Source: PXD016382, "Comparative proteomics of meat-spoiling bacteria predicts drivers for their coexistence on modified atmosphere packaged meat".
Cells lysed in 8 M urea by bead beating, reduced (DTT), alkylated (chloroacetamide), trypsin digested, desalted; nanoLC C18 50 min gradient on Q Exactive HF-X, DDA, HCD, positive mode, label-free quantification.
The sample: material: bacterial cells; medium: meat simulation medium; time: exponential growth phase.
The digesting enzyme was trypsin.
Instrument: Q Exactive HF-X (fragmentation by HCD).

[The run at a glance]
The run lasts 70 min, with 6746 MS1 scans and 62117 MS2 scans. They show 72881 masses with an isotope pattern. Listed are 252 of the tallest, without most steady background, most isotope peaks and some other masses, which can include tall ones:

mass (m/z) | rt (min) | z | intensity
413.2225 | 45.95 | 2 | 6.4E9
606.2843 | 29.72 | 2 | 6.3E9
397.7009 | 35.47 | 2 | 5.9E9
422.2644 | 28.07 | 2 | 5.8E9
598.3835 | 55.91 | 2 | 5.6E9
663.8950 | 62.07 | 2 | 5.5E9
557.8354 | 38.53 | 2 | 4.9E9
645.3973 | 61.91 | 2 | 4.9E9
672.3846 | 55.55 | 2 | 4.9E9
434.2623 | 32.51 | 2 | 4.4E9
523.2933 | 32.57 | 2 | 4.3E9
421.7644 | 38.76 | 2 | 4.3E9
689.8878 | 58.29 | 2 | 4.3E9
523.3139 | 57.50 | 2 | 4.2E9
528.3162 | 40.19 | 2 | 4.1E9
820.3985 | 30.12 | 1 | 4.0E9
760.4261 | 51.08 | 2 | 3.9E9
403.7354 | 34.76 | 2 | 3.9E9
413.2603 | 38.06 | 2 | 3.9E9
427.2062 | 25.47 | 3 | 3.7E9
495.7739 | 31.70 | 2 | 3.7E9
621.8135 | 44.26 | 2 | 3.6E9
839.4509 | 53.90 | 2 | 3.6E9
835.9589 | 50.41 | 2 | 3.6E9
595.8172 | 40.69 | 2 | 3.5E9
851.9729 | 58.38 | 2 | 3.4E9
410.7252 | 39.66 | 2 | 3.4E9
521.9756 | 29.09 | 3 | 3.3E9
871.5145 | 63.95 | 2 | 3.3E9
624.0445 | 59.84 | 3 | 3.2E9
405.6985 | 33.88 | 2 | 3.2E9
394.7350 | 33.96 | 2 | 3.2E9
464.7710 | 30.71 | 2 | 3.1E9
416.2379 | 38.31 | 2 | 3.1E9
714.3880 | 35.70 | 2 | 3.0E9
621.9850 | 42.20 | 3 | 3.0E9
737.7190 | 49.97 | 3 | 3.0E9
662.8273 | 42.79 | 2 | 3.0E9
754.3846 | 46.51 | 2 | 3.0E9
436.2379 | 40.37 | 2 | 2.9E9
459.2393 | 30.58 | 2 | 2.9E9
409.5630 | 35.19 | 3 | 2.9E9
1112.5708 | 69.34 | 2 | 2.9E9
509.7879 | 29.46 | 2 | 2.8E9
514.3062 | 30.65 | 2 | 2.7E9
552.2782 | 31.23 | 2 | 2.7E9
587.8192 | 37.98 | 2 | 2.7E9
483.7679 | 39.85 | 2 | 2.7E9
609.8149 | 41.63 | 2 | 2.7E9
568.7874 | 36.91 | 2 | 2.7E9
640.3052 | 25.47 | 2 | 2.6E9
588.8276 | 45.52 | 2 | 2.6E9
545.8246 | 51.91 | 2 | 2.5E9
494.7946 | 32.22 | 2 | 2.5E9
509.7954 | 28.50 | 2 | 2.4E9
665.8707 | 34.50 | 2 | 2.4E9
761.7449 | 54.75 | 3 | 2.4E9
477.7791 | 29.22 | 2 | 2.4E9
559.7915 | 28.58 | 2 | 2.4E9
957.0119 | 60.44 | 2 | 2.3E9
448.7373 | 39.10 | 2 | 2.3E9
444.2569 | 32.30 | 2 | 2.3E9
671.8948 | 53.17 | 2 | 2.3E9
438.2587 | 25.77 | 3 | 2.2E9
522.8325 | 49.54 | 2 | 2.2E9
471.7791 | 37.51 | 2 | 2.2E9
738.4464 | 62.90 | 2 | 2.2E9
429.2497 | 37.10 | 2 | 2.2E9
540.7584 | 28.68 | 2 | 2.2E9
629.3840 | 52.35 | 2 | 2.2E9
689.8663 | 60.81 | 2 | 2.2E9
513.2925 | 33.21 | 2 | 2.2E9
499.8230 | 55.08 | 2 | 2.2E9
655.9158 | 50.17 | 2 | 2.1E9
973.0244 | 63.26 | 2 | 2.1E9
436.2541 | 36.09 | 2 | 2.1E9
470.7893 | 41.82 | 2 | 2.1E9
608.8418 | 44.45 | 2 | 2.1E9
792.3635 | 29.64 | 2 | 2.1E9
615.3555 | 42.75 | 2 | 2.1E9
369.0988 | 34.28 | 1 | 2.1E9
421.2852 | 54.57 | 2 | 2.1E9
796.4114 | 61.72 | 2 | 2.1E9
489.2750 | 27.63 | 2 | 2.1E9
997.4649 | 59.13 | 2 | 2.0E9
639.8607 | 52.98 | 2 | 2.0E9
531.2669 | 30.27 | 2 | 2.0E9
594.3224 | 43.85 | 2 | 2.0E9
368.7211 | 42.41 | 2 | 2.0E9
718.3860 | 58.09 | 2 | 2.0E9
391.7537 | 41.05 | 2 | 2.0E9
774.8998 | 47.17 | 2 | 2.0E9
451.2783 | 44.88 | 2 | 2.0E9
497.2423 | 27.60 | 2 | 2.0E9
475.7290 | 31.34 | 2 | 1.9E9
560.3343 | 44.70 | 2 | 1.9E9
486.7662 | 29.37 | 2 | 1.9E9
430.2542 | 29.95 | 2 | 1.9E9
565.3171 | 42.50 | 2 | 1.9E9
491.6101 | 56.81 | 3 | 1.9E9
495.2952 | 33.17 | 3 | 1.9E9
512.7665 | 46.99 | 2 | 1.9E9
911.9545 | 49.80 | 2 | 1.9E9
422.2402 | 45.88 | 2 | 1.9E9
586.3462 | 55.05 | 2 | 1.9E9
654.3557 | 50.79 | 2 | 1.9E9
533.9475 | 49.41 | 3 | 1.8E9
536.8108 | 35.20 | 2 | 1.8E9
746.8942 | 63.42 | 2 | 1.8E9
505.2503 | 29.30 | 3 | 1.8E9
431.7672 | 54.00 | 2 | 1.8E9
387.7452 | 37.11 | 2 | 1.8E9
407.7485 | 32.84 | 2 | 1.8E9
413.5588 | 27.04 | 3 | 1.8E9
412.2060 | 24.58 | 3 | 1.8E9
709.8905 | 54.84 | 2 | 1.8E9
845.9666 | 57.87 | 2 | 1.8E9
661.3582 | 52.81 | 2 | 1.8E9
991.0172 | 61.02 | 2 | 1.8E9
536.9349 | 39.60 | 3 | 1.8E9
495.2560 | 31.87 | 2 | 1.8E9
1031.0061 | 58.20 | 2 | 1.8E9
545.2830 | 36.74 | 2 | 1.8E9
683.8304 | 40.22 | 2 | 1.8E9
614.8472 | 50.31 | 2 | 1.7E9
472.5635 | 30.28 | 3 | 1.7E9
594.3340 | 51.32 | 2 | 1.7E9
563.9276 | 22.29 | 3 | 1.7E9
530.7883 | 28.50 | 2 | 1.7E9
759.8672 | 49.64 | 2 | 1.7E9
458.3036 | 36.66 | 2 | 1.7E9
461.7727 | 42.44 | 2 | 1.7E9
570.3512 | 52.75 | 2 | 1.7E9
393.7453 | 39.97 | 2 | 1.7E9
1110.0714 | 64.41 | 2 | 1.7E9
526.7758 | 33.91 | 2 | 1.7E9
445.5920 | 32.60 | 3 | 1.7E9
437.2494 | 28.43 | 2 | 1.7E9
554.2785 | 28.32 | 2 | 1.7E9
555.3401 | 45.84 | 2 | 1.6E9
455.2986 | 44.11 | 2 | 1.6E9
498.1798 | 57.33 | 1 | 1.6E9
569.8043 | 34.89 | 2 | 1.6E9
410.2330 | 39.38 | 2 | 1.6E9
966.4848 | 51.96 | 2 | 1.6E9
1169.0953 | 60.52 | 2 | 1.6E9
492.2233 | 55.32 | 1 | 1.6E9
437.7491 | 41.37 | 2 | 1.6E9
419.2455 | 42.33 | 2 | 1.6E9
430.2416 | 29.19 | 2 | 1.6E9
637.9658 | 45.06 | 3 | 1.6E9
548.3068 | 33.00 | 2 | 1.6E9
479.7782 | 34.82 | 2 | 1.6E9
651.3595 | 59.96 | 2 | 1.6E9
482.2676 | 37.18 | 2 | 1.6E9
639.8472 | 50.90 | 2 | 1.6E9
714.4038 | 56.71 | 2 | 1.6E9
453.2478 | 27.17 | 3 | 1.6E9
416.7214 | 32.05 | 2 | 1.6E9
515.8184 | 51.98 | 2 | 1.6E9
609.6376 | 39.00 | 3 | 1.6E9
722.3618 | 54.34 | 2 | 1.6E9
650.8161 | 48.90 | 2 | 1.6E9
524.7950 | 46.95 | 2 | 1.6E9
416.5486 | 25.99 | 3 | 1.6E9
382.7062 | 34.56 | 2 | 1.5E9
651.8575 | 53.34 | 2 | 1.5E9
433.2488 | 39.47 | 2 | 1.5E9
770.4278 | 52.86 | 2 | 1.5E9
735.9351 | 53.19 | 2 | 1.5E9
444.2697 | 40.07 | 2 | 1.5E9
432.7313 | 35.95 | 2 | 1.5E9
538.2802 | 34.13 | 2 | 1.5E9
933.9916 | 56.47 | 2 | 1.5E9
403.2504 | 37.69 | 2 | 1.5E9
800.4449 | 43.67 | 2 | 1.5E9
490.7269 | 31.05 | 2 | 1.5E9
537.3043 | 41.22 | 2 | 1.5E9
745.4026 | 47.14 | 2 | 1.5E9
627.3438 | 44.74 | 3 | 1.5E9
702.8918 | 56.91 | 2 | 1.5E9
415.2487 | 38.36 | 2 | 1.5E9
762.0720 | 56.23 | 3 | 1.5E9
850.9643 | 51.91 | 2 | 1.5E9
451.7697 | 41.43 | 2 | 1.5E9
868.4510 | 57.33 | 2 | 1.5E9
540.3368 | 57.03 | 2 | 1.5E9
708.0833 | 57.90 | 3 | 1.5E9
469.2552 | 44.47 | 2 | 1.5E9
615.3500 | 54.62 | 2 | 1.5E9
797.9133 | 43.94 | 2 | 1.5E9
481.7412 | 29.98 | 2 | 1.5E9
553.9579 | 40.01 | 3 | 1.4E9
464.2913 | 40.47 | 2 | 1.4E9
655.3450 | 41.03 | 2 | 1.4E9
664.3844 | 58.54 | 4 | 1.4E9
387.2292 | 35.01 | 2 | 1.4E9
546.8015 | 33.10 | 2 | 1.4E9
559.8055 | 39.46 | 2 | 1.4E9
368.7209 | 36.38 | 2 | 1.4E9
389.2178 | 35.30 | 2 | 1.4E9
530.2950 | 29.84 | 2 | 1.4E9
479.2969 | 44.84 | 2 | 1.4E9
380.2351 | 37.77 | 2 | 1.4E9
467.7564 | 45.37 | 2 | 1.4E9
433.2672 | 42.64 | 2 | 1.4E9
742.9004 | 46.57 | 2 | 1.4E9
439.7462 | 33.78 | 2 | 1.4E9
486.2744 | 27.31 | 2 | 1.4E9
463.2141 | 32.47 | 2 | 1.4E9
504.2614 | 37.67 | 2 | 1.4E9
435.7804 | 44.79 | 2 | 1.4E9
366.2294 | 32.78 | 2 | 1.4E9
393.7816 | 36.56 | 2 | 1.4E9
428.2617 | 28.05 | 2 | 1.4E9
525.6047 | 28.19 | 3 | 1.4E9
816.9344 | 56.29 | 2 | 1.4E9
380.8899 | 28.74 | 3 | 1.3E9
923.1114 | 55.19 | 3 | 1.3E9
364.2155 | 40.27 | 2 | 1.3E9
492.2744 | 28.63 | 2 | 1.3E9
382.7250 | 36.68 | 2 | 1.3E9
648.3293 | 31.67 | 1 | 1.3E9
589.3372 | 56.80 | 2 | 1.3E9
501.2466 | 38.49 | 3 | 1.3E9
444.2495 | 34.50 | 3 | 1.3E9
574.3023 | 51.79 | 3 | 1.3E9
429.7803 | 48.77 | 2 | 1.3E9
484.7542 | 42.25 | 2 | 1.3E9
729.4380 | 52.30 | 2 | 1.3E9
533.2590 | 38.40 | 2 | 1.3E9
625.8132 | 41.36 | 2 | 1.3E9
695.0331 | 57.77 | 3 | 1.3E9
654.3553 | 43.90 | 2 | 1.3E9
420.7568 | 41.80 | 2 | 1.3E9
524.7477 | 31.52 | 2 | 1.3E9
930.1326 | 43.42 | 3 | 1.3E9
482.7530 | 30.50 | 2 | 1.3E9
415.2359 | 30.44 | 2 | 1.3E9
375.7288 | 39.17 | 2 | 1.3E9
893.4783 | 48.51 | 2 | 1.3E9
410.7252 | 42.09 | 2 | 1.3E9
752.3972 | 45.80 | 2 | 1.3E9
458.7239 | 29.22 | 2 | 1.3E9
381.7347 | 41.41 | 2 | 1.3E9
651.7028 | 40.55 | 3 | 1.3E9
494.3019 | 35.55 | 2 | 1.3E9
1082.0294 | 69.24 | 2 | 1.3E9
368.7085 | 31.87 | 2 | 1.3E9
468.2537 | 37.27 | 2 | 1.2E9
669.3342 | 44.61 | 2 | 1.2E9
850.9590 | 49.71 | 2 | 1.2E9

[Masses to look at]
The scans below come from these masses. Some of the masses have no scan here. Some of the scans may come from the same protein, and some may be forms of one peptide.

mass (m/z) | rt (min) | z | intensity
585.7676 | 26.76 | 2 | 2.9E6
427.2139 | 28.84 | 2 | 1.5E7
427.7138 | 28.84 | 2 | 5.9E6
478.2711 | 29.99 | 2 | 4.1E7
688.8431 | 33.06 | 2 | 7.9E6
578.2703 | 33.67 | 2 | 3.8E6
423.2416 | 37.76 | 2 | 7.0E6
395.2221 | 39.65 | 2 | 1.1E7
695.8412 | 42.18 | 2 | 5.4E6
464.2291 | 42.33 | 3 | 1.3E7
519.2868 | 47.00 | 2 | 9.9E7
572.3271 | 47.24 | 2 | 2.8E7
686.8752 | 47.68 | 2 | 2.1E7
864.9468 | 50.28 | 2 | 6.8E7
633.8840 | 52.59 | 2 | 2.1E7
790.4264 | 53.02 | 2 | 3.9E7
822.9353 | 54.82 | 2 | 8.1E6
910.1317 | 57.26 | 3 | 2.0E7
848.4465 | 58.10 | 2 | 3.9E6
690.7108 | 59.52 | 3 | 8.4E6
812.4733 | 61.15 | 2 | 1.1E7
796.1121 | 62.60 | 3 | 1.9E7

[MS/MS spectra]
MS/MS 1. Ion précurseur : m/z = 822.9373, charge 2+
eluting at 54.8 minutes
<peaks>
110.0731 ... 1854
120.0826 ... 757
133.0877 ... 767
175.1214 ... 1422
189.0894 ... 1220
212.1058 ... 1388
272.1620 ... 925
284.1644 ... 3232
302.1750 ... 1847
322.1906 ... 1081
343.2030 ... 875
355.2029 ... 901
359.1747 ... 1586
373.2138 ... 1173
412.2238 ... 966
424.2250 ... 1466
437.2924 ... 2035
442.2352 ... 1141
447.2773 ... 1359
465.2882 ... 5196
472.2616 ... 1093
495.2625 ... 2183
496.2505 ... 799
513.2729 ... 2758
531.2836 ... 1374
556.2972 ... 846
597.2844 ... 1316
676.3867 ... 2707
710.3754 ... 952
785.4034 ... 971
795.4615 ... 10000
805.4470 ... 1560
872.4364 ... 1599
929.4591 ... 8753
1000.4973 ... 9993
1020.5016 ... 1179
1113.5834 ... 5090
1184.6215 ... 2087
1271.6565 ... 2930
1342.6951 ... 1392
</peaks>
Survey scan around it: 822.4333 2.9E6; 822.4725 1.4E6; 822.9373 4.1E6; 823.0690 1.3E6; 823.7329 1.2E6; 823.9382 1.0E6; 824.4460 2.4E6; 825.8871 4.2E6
Suggested sequence: TSIASAIAGSTQYAFR as its M+1 isotope (99%)
Protein: Replication-associated recombination protein A (CKN69_11490, A0A7Z8CZF9)
Interpreted peaks: 120.08 immonium F, 175.12 y1, 189.09 b2, 272.16 internal SIA, 284.16 b3-H2O, 302.18 b3, 322.19 y2, 343.20 internal IASA, 355.20 b4-H2O, 373.21 b4, 442.24 b5-H2O, 513.27 b6-H2O, 531.28 b6, 556.30 y4, 785.40 y6, 872.44 y7, 929.46 y8, 1000.50 y9, 1113.58 y10, 1184.62 y11, 1271.66 y12, 1342.70 y13

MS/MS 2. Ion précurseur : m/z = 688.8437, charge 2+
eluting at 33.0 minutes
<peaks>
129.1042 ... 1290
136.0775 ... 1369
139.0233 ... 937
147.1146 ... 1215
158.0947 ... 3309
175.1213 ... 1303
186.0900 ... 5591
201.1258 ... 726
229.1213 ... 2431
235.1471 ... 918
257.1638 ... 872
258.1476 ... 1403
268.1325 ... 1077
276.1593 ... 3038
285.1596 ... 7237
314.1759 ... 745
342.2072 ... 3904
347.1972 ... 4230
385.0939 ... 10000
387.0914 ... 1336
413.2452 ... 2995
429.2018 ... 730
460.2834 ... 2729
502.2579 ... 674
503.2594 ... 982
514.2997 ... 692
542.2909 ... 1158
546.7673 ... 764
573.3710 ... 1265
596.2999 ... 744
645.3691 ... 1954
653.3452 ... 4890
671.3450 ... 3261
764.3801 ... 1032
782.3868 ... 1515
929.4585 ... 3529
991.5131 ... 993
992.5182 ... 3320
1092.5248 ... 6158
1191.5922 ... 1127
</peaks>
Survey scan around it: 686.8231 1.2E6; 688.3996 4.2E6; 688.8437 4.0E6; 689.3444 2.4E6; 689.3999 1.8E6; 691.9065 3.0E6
Suggested sequence: NAVYFEPNHTGK (99%)
Protein: Replication-associated recombination protein A (CKN69_11490, A0A7Z8CZF9)
Interpreted peaks: 129.10 y1-H2O, 136.08 immonium Y, 147.11 y1, 158.09 a2, 186.09 b2, 257.16 a3, 268.13 b3-NH3, 285.16 b3, 546.77 y9++, 596.30 y10++, 653.35 y6, 764.38 y7-H2O, 782.39 y7, 929.46 y8, 1092.52 y9, 1191.59 y10

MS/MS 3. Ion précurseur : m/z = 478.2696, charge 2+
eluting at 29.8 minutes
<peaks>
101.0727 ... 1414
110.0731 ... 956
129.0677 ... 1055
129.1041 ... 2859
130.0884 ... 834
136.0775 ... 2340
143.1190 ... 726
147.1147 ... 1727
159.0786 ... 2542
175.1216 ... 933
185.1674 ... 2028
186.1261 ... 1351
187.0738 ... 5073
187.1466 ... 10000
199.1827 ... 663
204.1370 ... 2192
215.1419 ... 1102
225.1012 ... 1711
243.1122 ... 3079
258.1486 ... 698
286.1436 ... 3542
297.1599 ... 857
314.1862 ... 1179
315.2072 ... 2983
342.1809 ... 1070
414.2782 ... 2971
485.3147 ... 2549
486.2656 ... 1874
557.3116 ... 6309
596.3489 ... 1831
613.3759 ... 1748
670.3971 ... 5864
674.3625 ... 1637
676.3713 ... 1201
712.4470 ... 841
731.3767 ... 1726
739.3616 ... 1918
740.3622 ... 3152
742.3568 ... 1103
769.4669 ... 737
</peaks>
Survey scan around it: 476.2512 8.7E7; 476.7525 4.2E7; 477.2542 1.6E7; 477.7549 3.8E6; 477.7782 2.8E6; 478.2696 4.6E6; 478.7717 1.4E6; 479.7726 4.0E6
Suggested sequence: DAVIAGNPAK (99%)
Protein: Acetyltransferase (CKN69_04965, A0A5F0N365)
Interpreted peaks: 129.10 y1-H2O, 130.09 y1-NH3, 147.11 y1, 159.08 a2, 187.07 b2, 258.15 a3, 286.14 b3, 315.21 y3, 557.31 y6, 670.40 y7, 769.47 y8
Apparently also in the isolation window: AGNVQAPIGK, charge 2, m/z 477.78; its peaks: 129.07 b2, 204.14 y2, 243.11 b3, 342.18 b4, 414.28 y4, 485.31 y5, 613.38 y6, 712.45 y7

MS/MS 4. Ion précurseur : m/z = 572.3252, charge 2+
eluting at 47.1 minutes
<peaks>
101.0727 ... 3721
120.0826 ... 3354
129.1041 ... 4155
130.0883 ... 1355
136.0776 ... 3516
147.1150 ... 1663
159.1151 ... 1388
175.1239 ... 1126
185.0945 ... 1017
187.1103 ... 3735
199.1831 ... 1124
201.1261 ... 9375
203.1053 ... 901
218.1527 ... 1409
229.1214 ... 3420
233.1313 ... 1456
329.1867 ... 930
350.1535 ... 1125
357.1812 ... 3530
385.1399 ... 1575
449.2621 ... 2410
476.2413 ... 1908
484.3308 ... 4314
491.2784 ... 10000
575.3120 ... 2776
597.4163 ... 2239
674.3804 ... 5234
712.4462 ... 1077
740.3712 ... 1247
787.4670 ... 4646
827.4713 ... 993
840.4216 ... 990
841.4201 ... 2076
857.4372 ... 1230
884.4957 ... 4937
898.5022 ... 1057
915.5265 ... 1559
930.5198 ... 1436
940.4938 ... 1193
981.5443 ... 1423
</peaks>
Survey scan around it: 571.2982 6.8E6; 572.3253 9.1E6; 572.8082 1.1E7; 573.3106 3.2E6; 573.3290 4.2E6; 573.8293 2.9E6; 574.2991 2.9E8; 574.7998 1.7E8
Suggested sequence: DLQIVVEEAK (99%)
Protein: Replication-associated recombination protein A (CKN69_11490, A0A7Z8CZF9)
Interpreted peaks: 101.07 immonium Q, 129.10 y1-H2O, 130.09 y1-NH3, 147.12 y1, 201.13 a2, 218.15 y2, 229.12 b2, 329.19 a3, 357.18 b3, 449.26 y8-H2O++, 476.24 y4, 575.31 y5, 674.38 y6, 787.47 y7, 898.50 y8-NH3, 915.53 y8

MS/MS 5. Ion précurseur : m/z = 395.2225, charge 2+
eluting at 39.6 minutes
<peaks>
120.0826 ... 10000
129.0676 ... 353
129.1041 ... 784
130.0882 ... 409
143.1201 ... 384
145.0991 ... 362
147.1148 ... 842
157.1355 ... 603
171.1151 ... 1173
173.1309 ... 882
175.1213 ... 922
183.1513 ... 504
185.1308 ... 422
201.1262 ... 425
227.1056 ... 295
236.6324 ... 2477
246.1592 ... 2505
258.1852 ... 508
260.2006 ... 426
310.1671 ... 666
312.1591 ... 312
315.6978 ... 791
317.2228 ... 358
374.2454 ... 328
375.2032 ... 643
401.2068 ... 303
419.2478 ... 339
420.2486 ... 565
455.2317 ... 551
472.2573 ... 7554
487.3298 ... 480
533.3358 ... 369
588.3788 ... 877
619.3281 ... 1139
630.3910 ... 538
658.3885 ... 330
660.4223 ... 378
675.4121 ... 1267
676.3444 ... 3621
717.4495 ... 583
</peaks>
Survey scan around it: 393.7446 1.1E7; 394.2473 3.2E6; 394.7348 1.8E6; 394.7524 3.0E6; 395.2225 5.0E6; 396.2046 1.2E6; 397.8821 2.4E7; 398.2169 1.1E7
Suggested sequence: LGFPEAR (98%)
Protein: Replication-associated recombination protein A (CKN69_11490, A0A7Z8CZF9)
Interpreted peaks: 120.08 immonium F, 143.12 a2, 171.12 b2, 175.12 y1, 227.11 internal PE, 236.63 y4++, 246.16 y2, 310.17 y5++, 375.20 y3, 455.23 y4-NH3, 472.26 y4, 619.33 y5, 676.34 y6

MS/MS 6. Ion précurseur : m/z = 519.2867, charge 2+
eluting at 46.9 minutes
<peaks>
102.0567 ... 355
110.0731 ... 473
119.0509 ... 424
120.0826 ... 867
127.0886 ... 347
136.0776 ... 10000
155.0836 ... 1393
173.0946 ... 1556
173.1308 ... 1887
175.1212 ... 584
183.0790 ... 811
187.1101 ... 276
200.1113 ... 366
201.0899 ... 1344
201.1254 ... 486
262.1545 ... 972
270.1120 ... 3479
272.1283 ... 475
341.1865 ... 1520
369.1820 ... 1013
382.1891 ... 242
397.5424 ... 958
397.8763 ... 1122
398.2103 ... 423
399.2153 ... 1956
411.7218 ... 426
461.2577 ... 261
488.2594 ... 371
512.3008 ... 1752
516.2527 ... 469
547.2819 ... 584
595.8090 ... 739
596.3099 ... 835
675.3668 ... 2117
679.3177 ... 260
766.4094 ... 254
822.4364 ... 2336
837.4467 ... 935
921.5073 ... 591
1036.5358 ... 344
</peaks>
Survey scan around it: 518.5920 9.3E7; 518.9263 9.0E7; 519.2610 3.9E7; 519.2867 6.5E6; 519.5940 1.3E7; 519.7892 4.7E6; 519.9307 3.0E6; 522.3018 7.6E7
Suggested sequence: SIAEFETLK (45%); else SLAEFETLK (45%)
Protein: Thioredoxin family protein (MX635_07410, A0AAW8RDD9)
Interpreted peaks under the best match: 120.08 immonium F, 173.13 a2, 201.13 b2, 766.41 y6, 837.45 y7

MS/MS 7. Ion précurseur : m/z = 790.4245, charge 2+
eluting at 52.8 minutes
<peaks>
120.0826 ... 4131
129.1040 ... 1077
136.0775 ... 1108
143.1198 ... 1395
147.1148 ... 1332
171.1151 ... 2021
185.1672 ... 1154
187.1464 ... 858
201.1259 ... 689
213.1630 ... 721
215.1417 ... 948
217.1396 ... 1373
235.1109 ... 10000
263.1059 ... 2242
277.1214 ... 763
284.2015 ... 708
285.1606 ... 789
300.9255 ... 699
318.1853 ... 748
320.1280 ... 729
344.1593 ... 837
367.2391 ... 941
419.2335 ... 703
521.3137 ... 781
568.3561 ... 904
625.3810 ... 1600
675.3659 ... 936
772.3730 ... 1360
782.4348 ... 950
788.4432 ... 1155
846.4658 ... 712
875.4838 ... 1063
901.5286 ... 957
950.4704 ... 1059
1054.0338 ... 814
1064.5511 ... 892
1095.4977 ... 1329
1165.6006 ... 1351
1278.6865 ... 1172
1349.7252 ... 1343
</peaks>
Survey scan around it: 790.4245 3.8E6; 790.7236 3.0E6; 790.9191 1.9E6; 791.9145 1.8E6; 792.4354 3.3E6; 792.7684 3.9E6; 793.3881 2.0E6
Suggested sequence: MLSSM(ox)ILYGPPGIGK (75%); else M(ox)LSSMILYGPPGIGK (15%)
Protein: Replication-associated recombination protein A (CKN69_11490, A0A7Z8CZF9)
Interpreted peaks under the best match: 129.10 y1-H2O, 136.08 immonium Y, 147.11 y1, 217.14 a2, 568.36 y6, 788.44 y8, 901.53 y9

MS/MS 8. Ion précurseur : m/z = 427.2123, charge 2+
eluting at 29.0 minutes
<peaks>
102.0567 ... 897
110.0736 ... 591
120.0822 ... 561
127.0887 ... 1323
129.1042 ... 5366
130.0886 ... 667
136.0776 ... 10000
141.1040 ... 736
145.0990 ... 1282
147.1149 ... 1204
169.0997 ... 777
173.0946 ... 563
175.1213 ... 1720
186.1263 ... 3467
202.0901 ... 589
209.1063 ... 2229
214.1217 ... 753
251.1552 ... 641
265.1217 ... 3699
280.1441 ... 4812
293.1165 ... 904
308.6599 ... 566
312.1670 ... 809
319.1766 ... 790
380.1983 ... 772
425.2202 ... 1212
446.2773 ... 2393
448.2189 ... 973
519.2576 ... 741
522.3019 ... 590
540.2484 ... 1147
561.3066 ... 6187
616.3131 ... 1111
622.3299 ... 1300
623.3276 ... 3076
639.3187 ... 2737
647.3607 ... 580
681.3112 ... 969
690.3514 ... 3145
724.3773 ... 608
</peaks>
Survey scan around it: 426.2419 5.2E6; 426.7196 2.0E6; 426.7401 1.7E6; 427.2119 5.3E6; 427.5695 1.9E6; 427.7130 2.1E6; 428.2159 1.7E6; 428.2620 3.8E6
Suggested sequence: YEDSLAR (95%)
Protein: Replication-associated recombination protein A (CKN69_11490, A0A7Z8CZF9)
Interpreted peaks: 102.06 immonium E, 136.08 immonium Y, 175.12 y1, 265.12 a2, 293.12 b2, 446.28 y4, 561.31 y5, 690.35 y6

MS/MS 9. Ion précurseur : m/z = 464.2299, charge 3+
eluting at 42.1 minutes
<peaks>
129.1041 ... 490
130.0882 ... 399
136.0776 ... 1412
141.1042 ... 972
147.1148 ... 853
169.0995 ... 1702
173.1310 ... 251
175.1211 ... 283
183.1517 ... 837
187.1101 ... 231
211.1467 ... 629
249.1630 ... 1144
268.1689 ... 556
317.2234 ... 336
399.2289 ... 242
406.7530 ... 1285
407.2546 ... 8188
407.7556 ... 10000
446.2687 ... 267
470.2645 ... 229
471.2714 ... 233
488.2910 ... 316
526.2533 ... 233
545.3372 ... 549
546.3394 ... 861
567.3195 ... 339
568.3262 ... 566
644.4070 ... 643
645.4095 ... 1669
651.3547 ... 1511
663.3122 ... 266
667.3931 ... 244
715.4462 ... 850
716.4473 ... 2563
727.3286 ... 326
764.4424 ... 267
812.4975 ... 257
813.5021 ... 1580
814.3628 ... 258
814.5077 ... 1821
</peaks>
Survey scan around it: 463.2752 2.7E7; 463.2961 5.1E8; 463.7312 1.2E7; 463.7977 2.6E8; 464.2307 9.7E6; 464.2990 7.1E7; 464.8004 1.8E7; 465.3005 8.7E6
Suggested sequence: GSDVNAALHYMGR (90%)
Protein: Replication-associated recombination protein A (CKN69_11490, A0A7Z8CZF9)
Interpreted peaks: 136.08 immonium Y, 175.12 y1, 526.25 y4, 663.31 y5

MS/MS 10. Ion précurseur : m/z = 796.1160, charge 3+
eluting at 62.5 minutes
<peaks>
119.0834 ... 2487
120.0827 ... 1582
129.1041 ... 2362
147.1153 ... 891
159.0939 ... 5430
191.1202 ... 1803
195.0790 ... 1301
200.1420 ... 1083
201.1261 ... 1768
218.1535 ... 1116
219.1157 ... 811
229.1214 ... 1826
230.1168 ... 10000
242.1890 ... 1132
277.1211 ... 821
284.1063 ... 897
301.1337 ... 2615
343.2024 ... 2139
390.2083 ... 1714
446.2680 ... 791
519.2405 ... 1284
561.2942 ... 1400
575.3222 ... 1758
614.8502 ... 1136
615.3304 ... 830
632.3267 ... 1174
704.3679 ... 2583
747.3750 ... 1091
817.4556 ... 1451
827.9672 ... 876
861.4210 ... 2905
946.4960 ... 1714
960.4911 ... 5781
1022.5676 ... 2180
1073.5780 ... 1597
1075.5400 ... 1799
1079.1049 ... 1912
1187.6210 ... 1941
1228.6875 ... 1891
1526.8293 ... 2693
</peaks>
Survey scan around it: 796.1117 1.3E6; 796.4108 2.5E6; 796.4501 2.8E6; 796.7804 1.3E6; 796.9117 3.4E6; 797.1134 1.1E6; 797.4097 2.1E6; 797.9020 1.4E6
Suggested sequence: TQIFELKPLQIEEIESALER (90%)
Protein: Replication-associated recombination protein A (CKN69_11490, A0A7Z8CZF9)
Interpreted peaks: 120.08 immonium F, 230.12 b2, 343.20 b3, 390.21 internal IFE, 575.32 y5, 704.37 y6, 817.46 y7, 827.97 y14++, 946.50 y8, 1022.57 y17++, 1075.54 y9, 1079.10 y18++, 1526.83 y13
Apparently also in the isolation window: AFWNIVNWDEVAK, charge 2, m/z 796.41; its peaks: 147.12 y1, 218.15 y2, 219.12 b2, 446.27 y4, 519.24 b4, 561.29 y5, 632.33 b5, 747.38 y6, 861.42 y7, 960.49 y8, 1073.58 y9, 1187.62 y10

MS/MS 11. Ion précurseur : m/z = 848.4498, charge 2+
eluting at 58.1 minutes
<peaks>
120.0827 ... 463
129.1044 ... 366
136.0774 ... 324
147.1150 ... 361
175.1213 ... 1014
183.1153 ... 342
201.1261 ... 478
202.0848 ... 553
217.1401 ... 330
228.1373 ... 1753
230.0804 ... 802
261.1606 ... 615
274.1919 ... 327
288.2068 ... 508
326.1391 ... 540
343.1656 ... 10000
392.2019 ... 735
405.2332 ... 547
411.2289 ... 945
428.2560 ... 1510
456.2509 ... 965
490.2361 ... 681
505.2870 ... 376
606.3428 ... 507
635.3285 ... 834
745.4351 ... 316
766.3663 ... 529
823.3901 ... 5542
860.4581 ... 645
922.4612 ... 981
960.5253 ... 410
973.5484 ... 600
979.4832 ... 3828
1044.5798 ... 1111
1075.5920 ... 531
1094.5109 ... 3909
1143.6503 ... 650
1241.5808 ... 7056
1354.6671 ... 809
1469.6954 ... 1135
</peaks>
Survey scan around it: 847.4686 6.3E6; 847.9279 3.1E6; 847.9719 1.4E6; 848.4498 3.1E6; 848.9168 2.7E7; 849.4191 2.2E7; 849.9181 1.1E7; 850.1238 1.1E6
Suggested sequence: SNSTYVAIDAALSDIR (90%)
Protein: Replication-associated recombination protein A (CKN69_11490, A0A7Z8CZF9)
Interpreted peaks: 136.08 immonium Y, 175.12 y1, 202.08 b2, 288.21 y2, 745.44 y7, 860.46 y8, 973.55 y9, 1044.58 y10, 1143.65 y11
Apparently also in the isolation window: INDIFNGVGMTEMVR, charge 2, m/z 848.42; its peaks: 228.14 b2, 274.19 y2, 343.17 b3, 405.23 y3, 456.25 b4, 635.33 y5, 766.37 y6, 823.39 y7, 922.46 y8, 979.48 y9

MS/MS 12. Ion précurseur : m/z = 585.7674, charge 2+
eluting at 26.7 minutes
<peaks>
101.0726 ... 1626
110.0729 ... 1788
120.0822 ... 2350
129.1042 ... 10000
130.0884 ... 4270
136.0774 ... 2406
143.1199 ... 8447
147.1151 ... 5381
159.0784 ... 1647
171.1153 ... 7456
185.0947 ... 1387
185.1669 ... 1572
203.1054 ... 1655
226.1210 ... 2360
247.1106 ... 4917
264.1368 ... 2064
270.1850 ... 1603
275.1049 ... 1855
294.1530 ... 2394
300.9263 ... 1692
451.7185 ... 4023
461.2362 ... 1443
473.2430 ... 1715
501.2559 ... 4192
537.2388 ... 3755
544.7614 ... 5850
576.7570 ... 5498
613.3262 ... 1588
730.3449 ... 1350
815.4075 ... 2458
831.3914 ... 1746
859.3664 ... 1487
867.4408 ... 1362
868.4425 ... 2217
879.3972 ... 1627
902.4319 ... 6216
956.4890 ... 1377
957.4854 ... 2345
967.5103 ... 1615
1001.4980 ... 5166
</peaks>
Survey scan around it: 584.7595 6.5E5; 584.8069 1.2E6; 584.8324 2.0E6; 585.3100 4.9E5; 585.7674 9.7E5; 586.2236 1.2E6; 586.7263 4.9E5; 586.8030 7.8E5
Suggested sequence: QYDNINEM(ox)K (99%)
Protein: Replication-associated recombination protein A (CKN69_11490, A0A7Z8CZF9)
Interpreted peaks: 101.07 a1, 130.09 y1-NH3, 136.08 immonium Y, 147.12 y1, 264.14 a2, 275.10 b2-NH3, 294.15 y2, 537.24 y4, 576.76 precursor-H2O++, 859.37 b7-H2O, 879.40 y7

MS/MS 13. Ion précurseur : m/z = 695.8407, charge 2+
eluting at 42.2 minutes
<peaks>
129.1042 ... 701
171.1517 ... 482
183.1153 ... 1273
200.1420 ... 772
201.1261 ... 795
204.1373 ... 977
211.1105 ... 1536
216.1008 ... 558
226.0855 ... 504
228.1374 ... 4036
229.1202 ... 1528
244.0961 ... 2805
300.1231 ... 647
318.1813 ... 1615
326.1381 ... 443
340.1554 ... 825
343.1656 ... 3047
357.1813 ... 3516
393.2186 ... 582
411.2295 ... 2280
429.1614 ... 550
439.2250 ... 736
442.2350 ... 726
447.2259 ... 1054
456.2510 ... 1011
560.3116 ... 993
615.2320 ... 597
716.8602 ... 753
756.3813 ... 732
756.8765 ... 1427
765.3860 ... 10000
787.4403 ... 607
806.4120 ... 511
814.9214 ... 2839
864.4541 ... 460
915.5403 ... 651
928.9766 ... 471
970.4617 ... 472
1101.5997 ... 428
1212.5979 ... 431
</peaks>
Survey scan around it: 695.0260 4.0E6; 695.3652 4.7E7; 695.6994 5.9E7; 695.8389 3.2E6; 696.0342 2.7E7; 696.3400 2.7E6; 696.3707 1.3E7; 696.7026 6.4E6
Suggested sequence: GSDVNAALHYMGR (60%); else other (40%)
Protein: Replication-associated recombination protein A (CKN69_11490, A0A7Z8CZF9), if the peptide is right
Interpreted peaks: -

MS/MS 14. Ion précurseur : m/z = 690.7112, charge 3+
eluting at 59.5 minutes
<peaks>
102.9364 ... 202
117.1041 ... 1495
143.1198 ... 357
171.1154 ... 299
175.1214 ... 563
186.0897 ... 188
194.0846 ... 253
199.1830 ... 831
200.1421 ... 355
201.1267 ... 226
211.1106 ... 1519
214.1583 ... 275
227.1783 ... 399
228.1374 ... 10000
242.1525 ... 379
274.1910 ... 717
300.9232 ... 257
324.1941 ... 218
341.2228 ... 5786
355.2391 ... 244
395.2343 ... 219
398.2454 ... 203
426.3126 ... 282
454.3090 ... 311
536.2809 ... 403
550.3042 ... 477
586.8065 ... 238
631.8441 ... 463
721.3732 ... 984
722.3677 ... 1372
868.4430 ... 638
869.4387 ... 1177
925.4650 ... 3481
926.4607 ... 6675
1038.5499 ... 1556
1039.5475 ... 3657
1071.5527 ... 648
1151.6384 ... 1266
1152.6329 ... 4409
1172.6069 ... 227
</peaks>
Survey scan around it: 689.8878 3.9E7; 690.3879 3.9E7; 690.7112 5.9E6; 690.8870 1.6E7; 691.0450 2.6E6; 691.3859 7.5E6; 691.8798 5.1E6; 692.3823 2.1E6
Suggested sequence: GLGQLTVEVTPEAMLHFAR as its M+1 isotope (55%); else other (45%)
Protein: Replication-associated recombination protein A (CKN69_11490, A0A7Z8CZF9), if the peptide is right
Interpreted peaks: 143.12 a2, 171.12 b2, 175.12 y1, 200.14 a3, 228.14 b3, 536.28 y9++, 586.81 y10++, 1071.55 y9, 1172.61 y10

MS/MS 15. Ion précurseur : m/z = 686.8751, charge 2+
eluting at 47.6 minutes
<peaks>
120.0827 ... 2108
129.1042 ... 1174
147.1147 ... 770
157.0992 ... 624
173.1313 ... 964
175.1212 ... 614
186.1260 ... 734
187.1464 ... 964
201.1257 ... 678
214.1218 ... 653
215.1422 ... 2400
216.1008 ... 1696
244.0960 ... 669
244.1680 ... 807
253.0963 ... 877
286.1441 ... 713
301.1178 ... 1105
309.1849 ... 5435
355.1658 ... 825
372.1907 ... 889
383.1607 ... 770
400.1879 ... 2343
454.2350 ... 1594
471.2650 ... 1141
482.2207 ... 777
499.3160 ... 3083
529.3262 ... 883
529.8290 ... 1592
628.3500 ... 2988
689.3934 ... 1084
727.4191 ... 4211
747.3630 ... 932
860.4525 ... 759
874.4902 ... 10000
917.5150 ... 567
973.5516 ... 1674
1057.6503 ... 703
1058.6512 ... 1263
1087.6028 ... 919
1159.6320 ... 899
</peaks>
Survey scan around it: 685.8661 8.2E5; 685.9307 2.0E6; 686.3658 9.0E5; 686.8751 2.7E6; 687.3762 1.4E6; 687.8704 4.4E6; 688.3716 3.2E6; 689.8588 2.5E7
Suggested sequence: VGENVFVEPNIR (99%)
Protein: Acetyltransferase (CKN69_04965, A0A5F0N365)
Interpreted peaks: 120.08 immonium F, 129.10 a2, 157.10 b2, 175.12 y1, 186.13 internal NV-CO, 214.12 internal NV, 216.10 internal EN-CO, 244.10 internal EN, 286.14 b3, 301.12 internal GEN, 372.19 a4, 383.16 b4-NH3, 400.19 b4, 454.24 internal EPNI, 628.35 y5, 727.42 y6, 874.49 y7, 973.55 y8, 1087.60 y9

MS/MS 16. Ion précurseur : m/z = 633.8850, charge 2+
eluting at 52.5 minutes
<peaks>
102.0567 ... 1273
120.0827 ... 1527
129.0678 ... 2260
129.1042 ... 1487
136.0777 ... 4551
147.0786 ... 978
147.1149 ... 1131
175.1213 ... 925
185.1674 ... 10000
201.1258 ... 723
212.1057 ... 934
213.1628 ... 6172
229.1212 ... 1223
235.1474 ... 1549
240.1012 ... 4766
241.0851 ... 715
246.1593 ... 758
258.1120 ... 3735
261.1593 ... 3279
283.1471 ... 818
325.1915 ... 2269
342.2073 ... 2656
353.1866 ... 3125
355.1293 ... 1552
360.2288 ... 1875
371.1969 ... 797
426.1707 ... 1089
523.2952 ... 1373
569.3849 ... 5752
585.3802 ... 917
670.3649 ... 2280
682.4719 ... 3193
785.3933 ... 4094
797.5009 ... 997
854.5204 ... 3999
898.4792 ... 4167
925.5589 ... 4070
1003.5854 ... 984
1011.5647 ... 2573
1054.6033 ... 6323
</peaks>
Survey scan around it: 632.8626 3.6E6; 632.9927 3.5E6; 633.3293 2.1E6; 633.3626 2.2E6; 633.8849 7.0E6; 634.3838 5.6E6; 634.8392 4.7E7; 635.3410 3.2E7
Suggested sequence: LVEAGDLPIIAR (99%)
Protein: Replication-associated recombination protein A (CKN69_11490, A0A7Z8CZF9)
Interpreted peaks: 102.06 immonium E, 129.07 internal AG, 175.12 y1, 185.17 a2, 201.13 internal VE-CO, 213.16 b2, 229.12 internal VE, 246.16 y2, 342.21 b3, 569.38 y5, 682.47 y6, 797.50 y7, 854.52 y8, 925.56 y9, 1054.60 y10
Apparently also in the isolation window: EQILDFYVNK, charge 2, m/z 634.84; its peaks: 147.11 y1, 258.11 b2, 261.16 y2, 360.23 y3, 371.20 b3, 523.30 y4, 670.36 y5, 785.39 y6, 898.48 y7, 1011.56 y8

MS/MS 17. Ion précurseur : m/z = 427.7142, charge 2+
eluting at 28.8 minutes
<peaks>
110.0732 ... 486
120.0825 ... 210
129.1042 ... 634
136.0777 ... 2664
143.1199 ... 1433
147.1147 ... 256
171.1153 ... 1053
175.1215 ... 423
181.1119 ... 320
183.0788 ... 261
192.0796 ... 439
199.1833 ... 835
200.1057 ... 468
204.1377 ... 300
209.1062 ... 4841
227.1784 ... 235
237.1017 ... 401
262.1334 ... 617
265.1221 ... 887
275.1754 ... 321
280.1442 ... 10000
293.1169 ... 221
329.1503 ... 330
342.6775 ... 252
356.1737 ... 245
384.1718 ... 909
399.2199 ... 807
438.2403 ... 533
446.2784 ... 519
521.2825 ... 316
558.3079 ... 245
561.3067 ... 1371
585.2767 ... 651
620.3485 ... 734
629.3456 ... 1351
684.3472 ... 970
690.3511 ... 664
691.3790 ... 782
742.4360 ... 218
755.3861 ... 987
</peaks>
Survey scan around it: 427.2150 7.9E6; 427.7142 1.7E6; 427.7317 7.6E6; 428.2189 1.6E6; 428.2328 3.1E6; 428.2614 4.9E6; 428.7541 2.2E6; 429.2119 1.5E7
Suggested sequence: YEDSLAR as its M+1 isotope (70%); else other (30%)
Protein: Replication-associated recombination protein A (CKN69_11490, A0A7Z8CZF9), if the peptide is right
Interpreted peaks: 136.08 immonium Y, 175.12 y1, 265.12 a2, 293.12 b2, 446.28 y4, 561.31 y5, 690.35 y6

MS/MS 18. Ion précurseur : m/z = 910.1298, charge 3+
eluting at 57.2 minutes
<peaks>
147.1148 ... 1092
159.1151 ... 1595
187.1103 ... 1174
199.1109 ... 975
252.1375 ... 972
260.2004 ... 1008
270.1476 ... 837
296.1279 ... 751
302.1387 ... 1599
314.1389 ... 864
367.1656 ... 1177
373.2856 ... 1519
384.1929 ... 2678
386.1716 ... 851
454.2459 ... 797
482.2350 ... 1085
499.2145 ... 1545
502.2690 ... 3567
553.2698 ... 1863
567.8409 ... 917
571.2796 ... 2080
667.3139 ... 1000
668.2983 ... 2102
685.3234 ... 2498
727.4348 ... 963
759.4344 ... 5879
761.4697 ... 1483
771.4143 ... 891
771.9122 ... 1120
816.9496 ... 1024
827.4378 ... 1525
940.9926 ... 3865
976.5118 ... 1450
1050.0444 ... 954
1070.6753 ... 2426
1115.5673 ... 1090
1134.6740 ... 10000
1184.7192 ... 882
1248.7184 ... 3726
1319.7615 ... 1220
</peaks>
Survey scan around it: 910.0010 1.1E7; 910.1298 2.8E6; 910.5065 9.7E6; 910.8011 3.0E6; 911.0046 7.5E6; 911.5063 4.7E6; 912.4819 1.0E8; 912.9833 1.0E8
Suggested sequence: IGDNVMFAPGVQLYSATHPLDPTER (90%)
Protein: Acetyltransferase (CKN69_04965, A0A5F0N365)
Interpreted peaks: 296.13 internal DPT-H2O, 314.14 internal DPT, 386.17 internal GDNV, 482.24 b5-NH3, 502.27 y4, 827.44 y7, 940.99 y17++, 976.51 y18++, 1050.04 y19++, 1115.57 y20++
Apparently also in the isolation window: SVDPTANPYLAM(ox)AVLLK, charge 2, m/z 910.00; its peaks: 147.11 y1, 187.11 b2, 260.20 y2, 302.14 b3, 373.29 y3, 571.28 b6, 685.32 b7, 761.47 y7, 1134.67 y10, 1248.72 y11, 1319.76 y12

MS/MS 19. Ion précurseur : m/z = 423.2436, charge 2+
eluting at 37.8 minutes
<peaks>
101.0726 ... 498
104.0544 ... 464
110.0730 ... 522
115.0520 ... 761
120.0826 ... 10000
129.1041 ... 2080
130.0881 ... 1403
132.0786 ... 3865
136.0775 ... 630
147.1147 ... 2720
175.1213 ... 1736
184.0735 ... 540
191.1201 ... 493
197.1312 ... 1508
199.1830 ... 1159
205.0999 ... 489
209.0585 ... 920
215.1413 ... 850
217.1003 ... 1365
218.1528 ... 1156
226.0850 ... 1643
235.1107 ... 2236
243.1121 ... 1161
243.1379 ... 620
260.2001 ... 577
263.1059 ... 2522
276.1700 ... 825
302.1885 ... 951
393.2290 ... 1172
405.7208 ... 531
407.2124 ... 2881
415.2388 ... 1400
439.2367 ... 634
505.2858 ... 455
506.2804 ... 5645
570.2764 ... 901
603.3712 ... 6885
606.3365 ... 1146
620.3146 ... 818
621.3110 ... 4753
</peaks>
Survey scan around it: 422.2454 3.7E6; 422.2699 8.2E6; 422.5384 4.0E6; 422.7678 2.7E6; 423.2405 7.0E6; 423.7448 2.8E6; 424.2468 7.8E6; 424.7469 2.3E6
Suggested sequence: NQPLAFR (75%); else other (25%)
Protein: Replication-associated recombination protein A (CKN69_11490, A0A7Z8CZF9), if the peptide is right
Interpreted peaks: 101.07 immonium Q, 120.08 immonium F, 175.12 y1, 226.09 b2-NH3, 243.11 b2, 302.19 y5++, 393.23 y3, 506.28 b5-H2O, 603.37 y5

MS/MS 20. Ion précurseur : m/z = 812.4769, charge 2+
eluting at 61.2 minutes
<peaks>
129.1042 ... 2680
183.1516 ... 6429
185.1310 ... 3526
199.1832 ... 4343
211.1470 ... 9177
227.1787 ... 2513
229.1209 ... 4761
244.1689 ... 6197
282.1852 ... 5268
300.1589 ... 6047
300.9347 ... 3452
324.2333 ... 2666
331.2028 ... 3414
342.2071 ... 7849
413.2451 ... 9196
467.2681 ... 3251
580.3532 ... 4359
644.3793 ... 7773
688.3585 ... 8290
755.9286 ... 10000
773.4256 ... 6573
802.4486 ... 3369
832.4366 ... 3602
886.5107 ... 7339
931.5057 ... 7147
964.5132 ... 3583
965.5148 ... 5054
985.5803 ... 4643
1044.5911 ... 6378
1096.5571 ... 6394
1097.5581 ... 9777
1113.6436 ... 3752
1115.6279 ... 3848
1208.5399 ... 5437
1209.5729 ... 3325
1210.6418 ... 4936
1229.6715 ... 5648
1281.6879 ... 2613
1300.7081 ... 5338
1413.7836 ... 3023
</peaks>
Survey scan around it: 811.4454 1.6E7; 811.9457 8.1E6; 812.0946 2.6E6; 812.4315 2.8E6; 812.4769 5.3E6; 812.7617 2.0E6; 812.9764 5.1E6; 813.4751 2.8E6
Suggested sequence: IPLANAIVDLC(cam)LSPK (90%)
Protein: Replication-associated recombination protein A (CKN69_11490, A0A7Z8CZF9)
Interpreted peaks: 129.10 y1-H2O, 183.15 a2, 211.15 b2, 244.17 y2, 282.19 internal PLA, 324.23 b3, 331.20 y3, 467.27 internal PLANA, 580.35 b6, 755.93 y14++, 832.44 y7, 931.51 y8, 1044.59 y9, 1115.63 y10, 1229.67 y11, 1300.71 y12
Apparently also in the isolation window: KINMEYNDEAIQVLEGLEAVR, charge 3, m/z 812.09; its peaks: 644.38 y6, 773.43 y7, 886.51 y8, 985.58 y9, 1113.64 y10, 1208.54 b10

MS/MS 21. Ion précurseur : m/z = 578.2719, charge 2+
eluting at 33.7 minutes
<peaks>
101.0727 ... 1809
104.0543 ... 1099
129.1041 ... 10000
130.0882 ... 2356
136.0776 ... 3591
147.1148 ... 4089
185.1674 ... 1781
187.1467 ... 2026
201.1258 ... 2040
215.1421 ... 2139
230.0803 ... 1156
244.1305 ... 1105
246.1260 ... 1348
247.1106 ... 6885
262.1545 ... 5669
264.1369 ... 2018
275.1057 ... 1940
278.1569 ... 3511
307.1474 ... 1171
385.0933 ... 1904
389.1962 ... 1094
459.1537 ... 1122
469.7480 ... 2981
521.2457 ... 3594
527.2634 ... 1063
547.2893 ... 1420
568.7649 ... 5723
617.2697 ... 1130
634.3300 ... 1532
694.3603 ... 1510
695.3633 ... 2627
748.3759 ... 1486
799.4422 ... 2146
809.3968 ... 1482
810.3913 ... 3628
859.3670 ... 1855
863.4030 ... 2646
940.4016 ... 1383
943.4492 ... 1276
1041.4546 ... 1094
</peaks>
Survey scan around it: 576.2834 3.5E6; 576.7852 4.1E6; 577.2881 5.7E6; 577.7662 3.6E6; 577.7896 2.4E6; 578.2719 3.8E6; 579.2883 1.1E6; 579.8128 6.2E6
Suggested sequence: QYDNINEMK as its M+1 isotope (99%)
Protein: Replication-associated recombination protein A (CKN69_11490, A0A7Z8CZF9)
Interpreted peaks: 101.07 a1, 104.05 immonium M, 129.10 y1-H2O, 130.09 y1-NH3, 136.08 immonium Y, 147.11 y1, 264.14 a2, 275.11 b2-NH3, 278.16 y2, 521.25 y4, 568.76 precursor-H2O++, 617.27 b5-NH3, 634.33 y5, 748.38 y6, 859.37 b7-H2O, 863.40 y7

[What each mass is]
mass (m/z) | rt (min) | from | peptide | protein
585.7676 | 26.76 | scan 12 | QYDNINEM(ox)K | Replication-associated recombination protein A (A0A7Z8CZF9)
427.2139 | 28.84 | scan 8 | YEDSLAR | Replication-associated recombination protein A (A0A7Z8CZF9)
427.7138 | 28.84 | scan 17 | YEDSLAR as its M+1 isotope (uncertain) | Replication-associated recombination protein A (A0A7Z8CZF9), if the peptide is right
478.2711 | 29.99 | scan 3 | DAVIAGNPAK | Acetyltransferase (A0A5F0N365)
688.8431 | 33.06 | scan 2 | NAVYFEPNHTGK | Replication-associated recombination protein A (A0A7Z8CZF9)
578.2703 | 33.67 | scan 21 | QYDNINEMK as its M+1 isotope | Replication-associated recombination protein A (A0A7Z8CZF9)
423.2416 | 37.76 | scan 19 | NQPLAFR (uncertain) | Replication-associated recombination protein A (A0A7Z8CZF9), if the peptide is right
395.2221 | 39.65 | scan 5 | LGFPEAR | Replication-associated recombination protein A (A0A7Z8CZF9)
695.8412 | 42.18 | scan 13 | GSDVNAALHYMGR (uncertain) | Replication-associated recombination protein A (A0A7Z8CZF9), if the peptide is right
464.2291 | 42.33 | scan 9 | GSDVNAALHYMGR | Replication-associated recombination protein A (A0A7Z8CZF9)
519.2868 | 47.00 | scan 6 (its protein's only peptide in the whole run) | SIAEFETLK (I or L uncertain) | Thioredoxin family protein (A0AAW8RDD9) (rests on one peptide)
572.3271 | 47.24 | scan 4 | DLQIVVEEAK | Replication-associated recombination protein A (A0A7Z8CZF9)
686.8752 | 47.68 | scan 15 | VGENVFVEPNIR | Acetyltransferase (A0A5F0N365)
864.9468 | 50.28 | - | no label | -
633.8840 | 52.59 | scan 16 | LVEAGDLPIIAR | Replication-associated recombination protein A (A0A7Z8CZF9)
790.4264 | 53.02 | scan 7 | MLSSM(ox)ILYGPPGIGK (site uncertain) | Replication-associated recombination protein A (A0A7Z8CZF9)
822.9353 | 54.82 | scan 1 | TSIASAIAGSTQYAFR as its M+1 isotope | Replication-associated recombination protein A (A0A7Z8CZF9)
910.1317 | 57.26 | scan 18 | IGDNVMFAPGVQLYSATHPLDPTER | Acetyltransferase (A0A5F0N365)
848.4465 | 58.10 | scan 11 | SNSTYVAIDAALSDIR | Replication-associated recombination protein A (A0A7Z8CZF9)
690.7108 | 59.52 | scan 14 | GLGQLTVEVTPEAMLHFAR as its M+1 isotope (uncertain) | Replication-associated recombination protein A (A0A7Z8CZF9), if the peptide is right
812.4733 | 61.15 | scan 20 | IPLANAIVDLC(cam)LSPK | Replication-associated recombination protein A (A0A7Z8CZF9)
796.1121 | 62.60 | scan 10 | TQIFELKPLQIEEIESALER | Replication-associated recombination protein A (A0A7Z8CZF9)

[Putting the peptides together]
- Scans 1, 2, 4, 5, 7, 8, 9, 10, 11, 12, 16, 20 and 21: 12 peptides of Replication-associated recombination protein A (CKN69_11490, A0A7Z8CZF9). These scans cover residues 38-68, 79-88, 142-161, 253-277, 308-345 and 395-422 of its 425 residues. Scans 13, 14, 17 and 19 may belong here too.
- Scans 3, 15 and 18: 3 peptides of Acetyltransferase (CKN69_04965, A0A5F0N365). These scans cover residues 55-66, 95-119 and 168-177 of its 186 residues.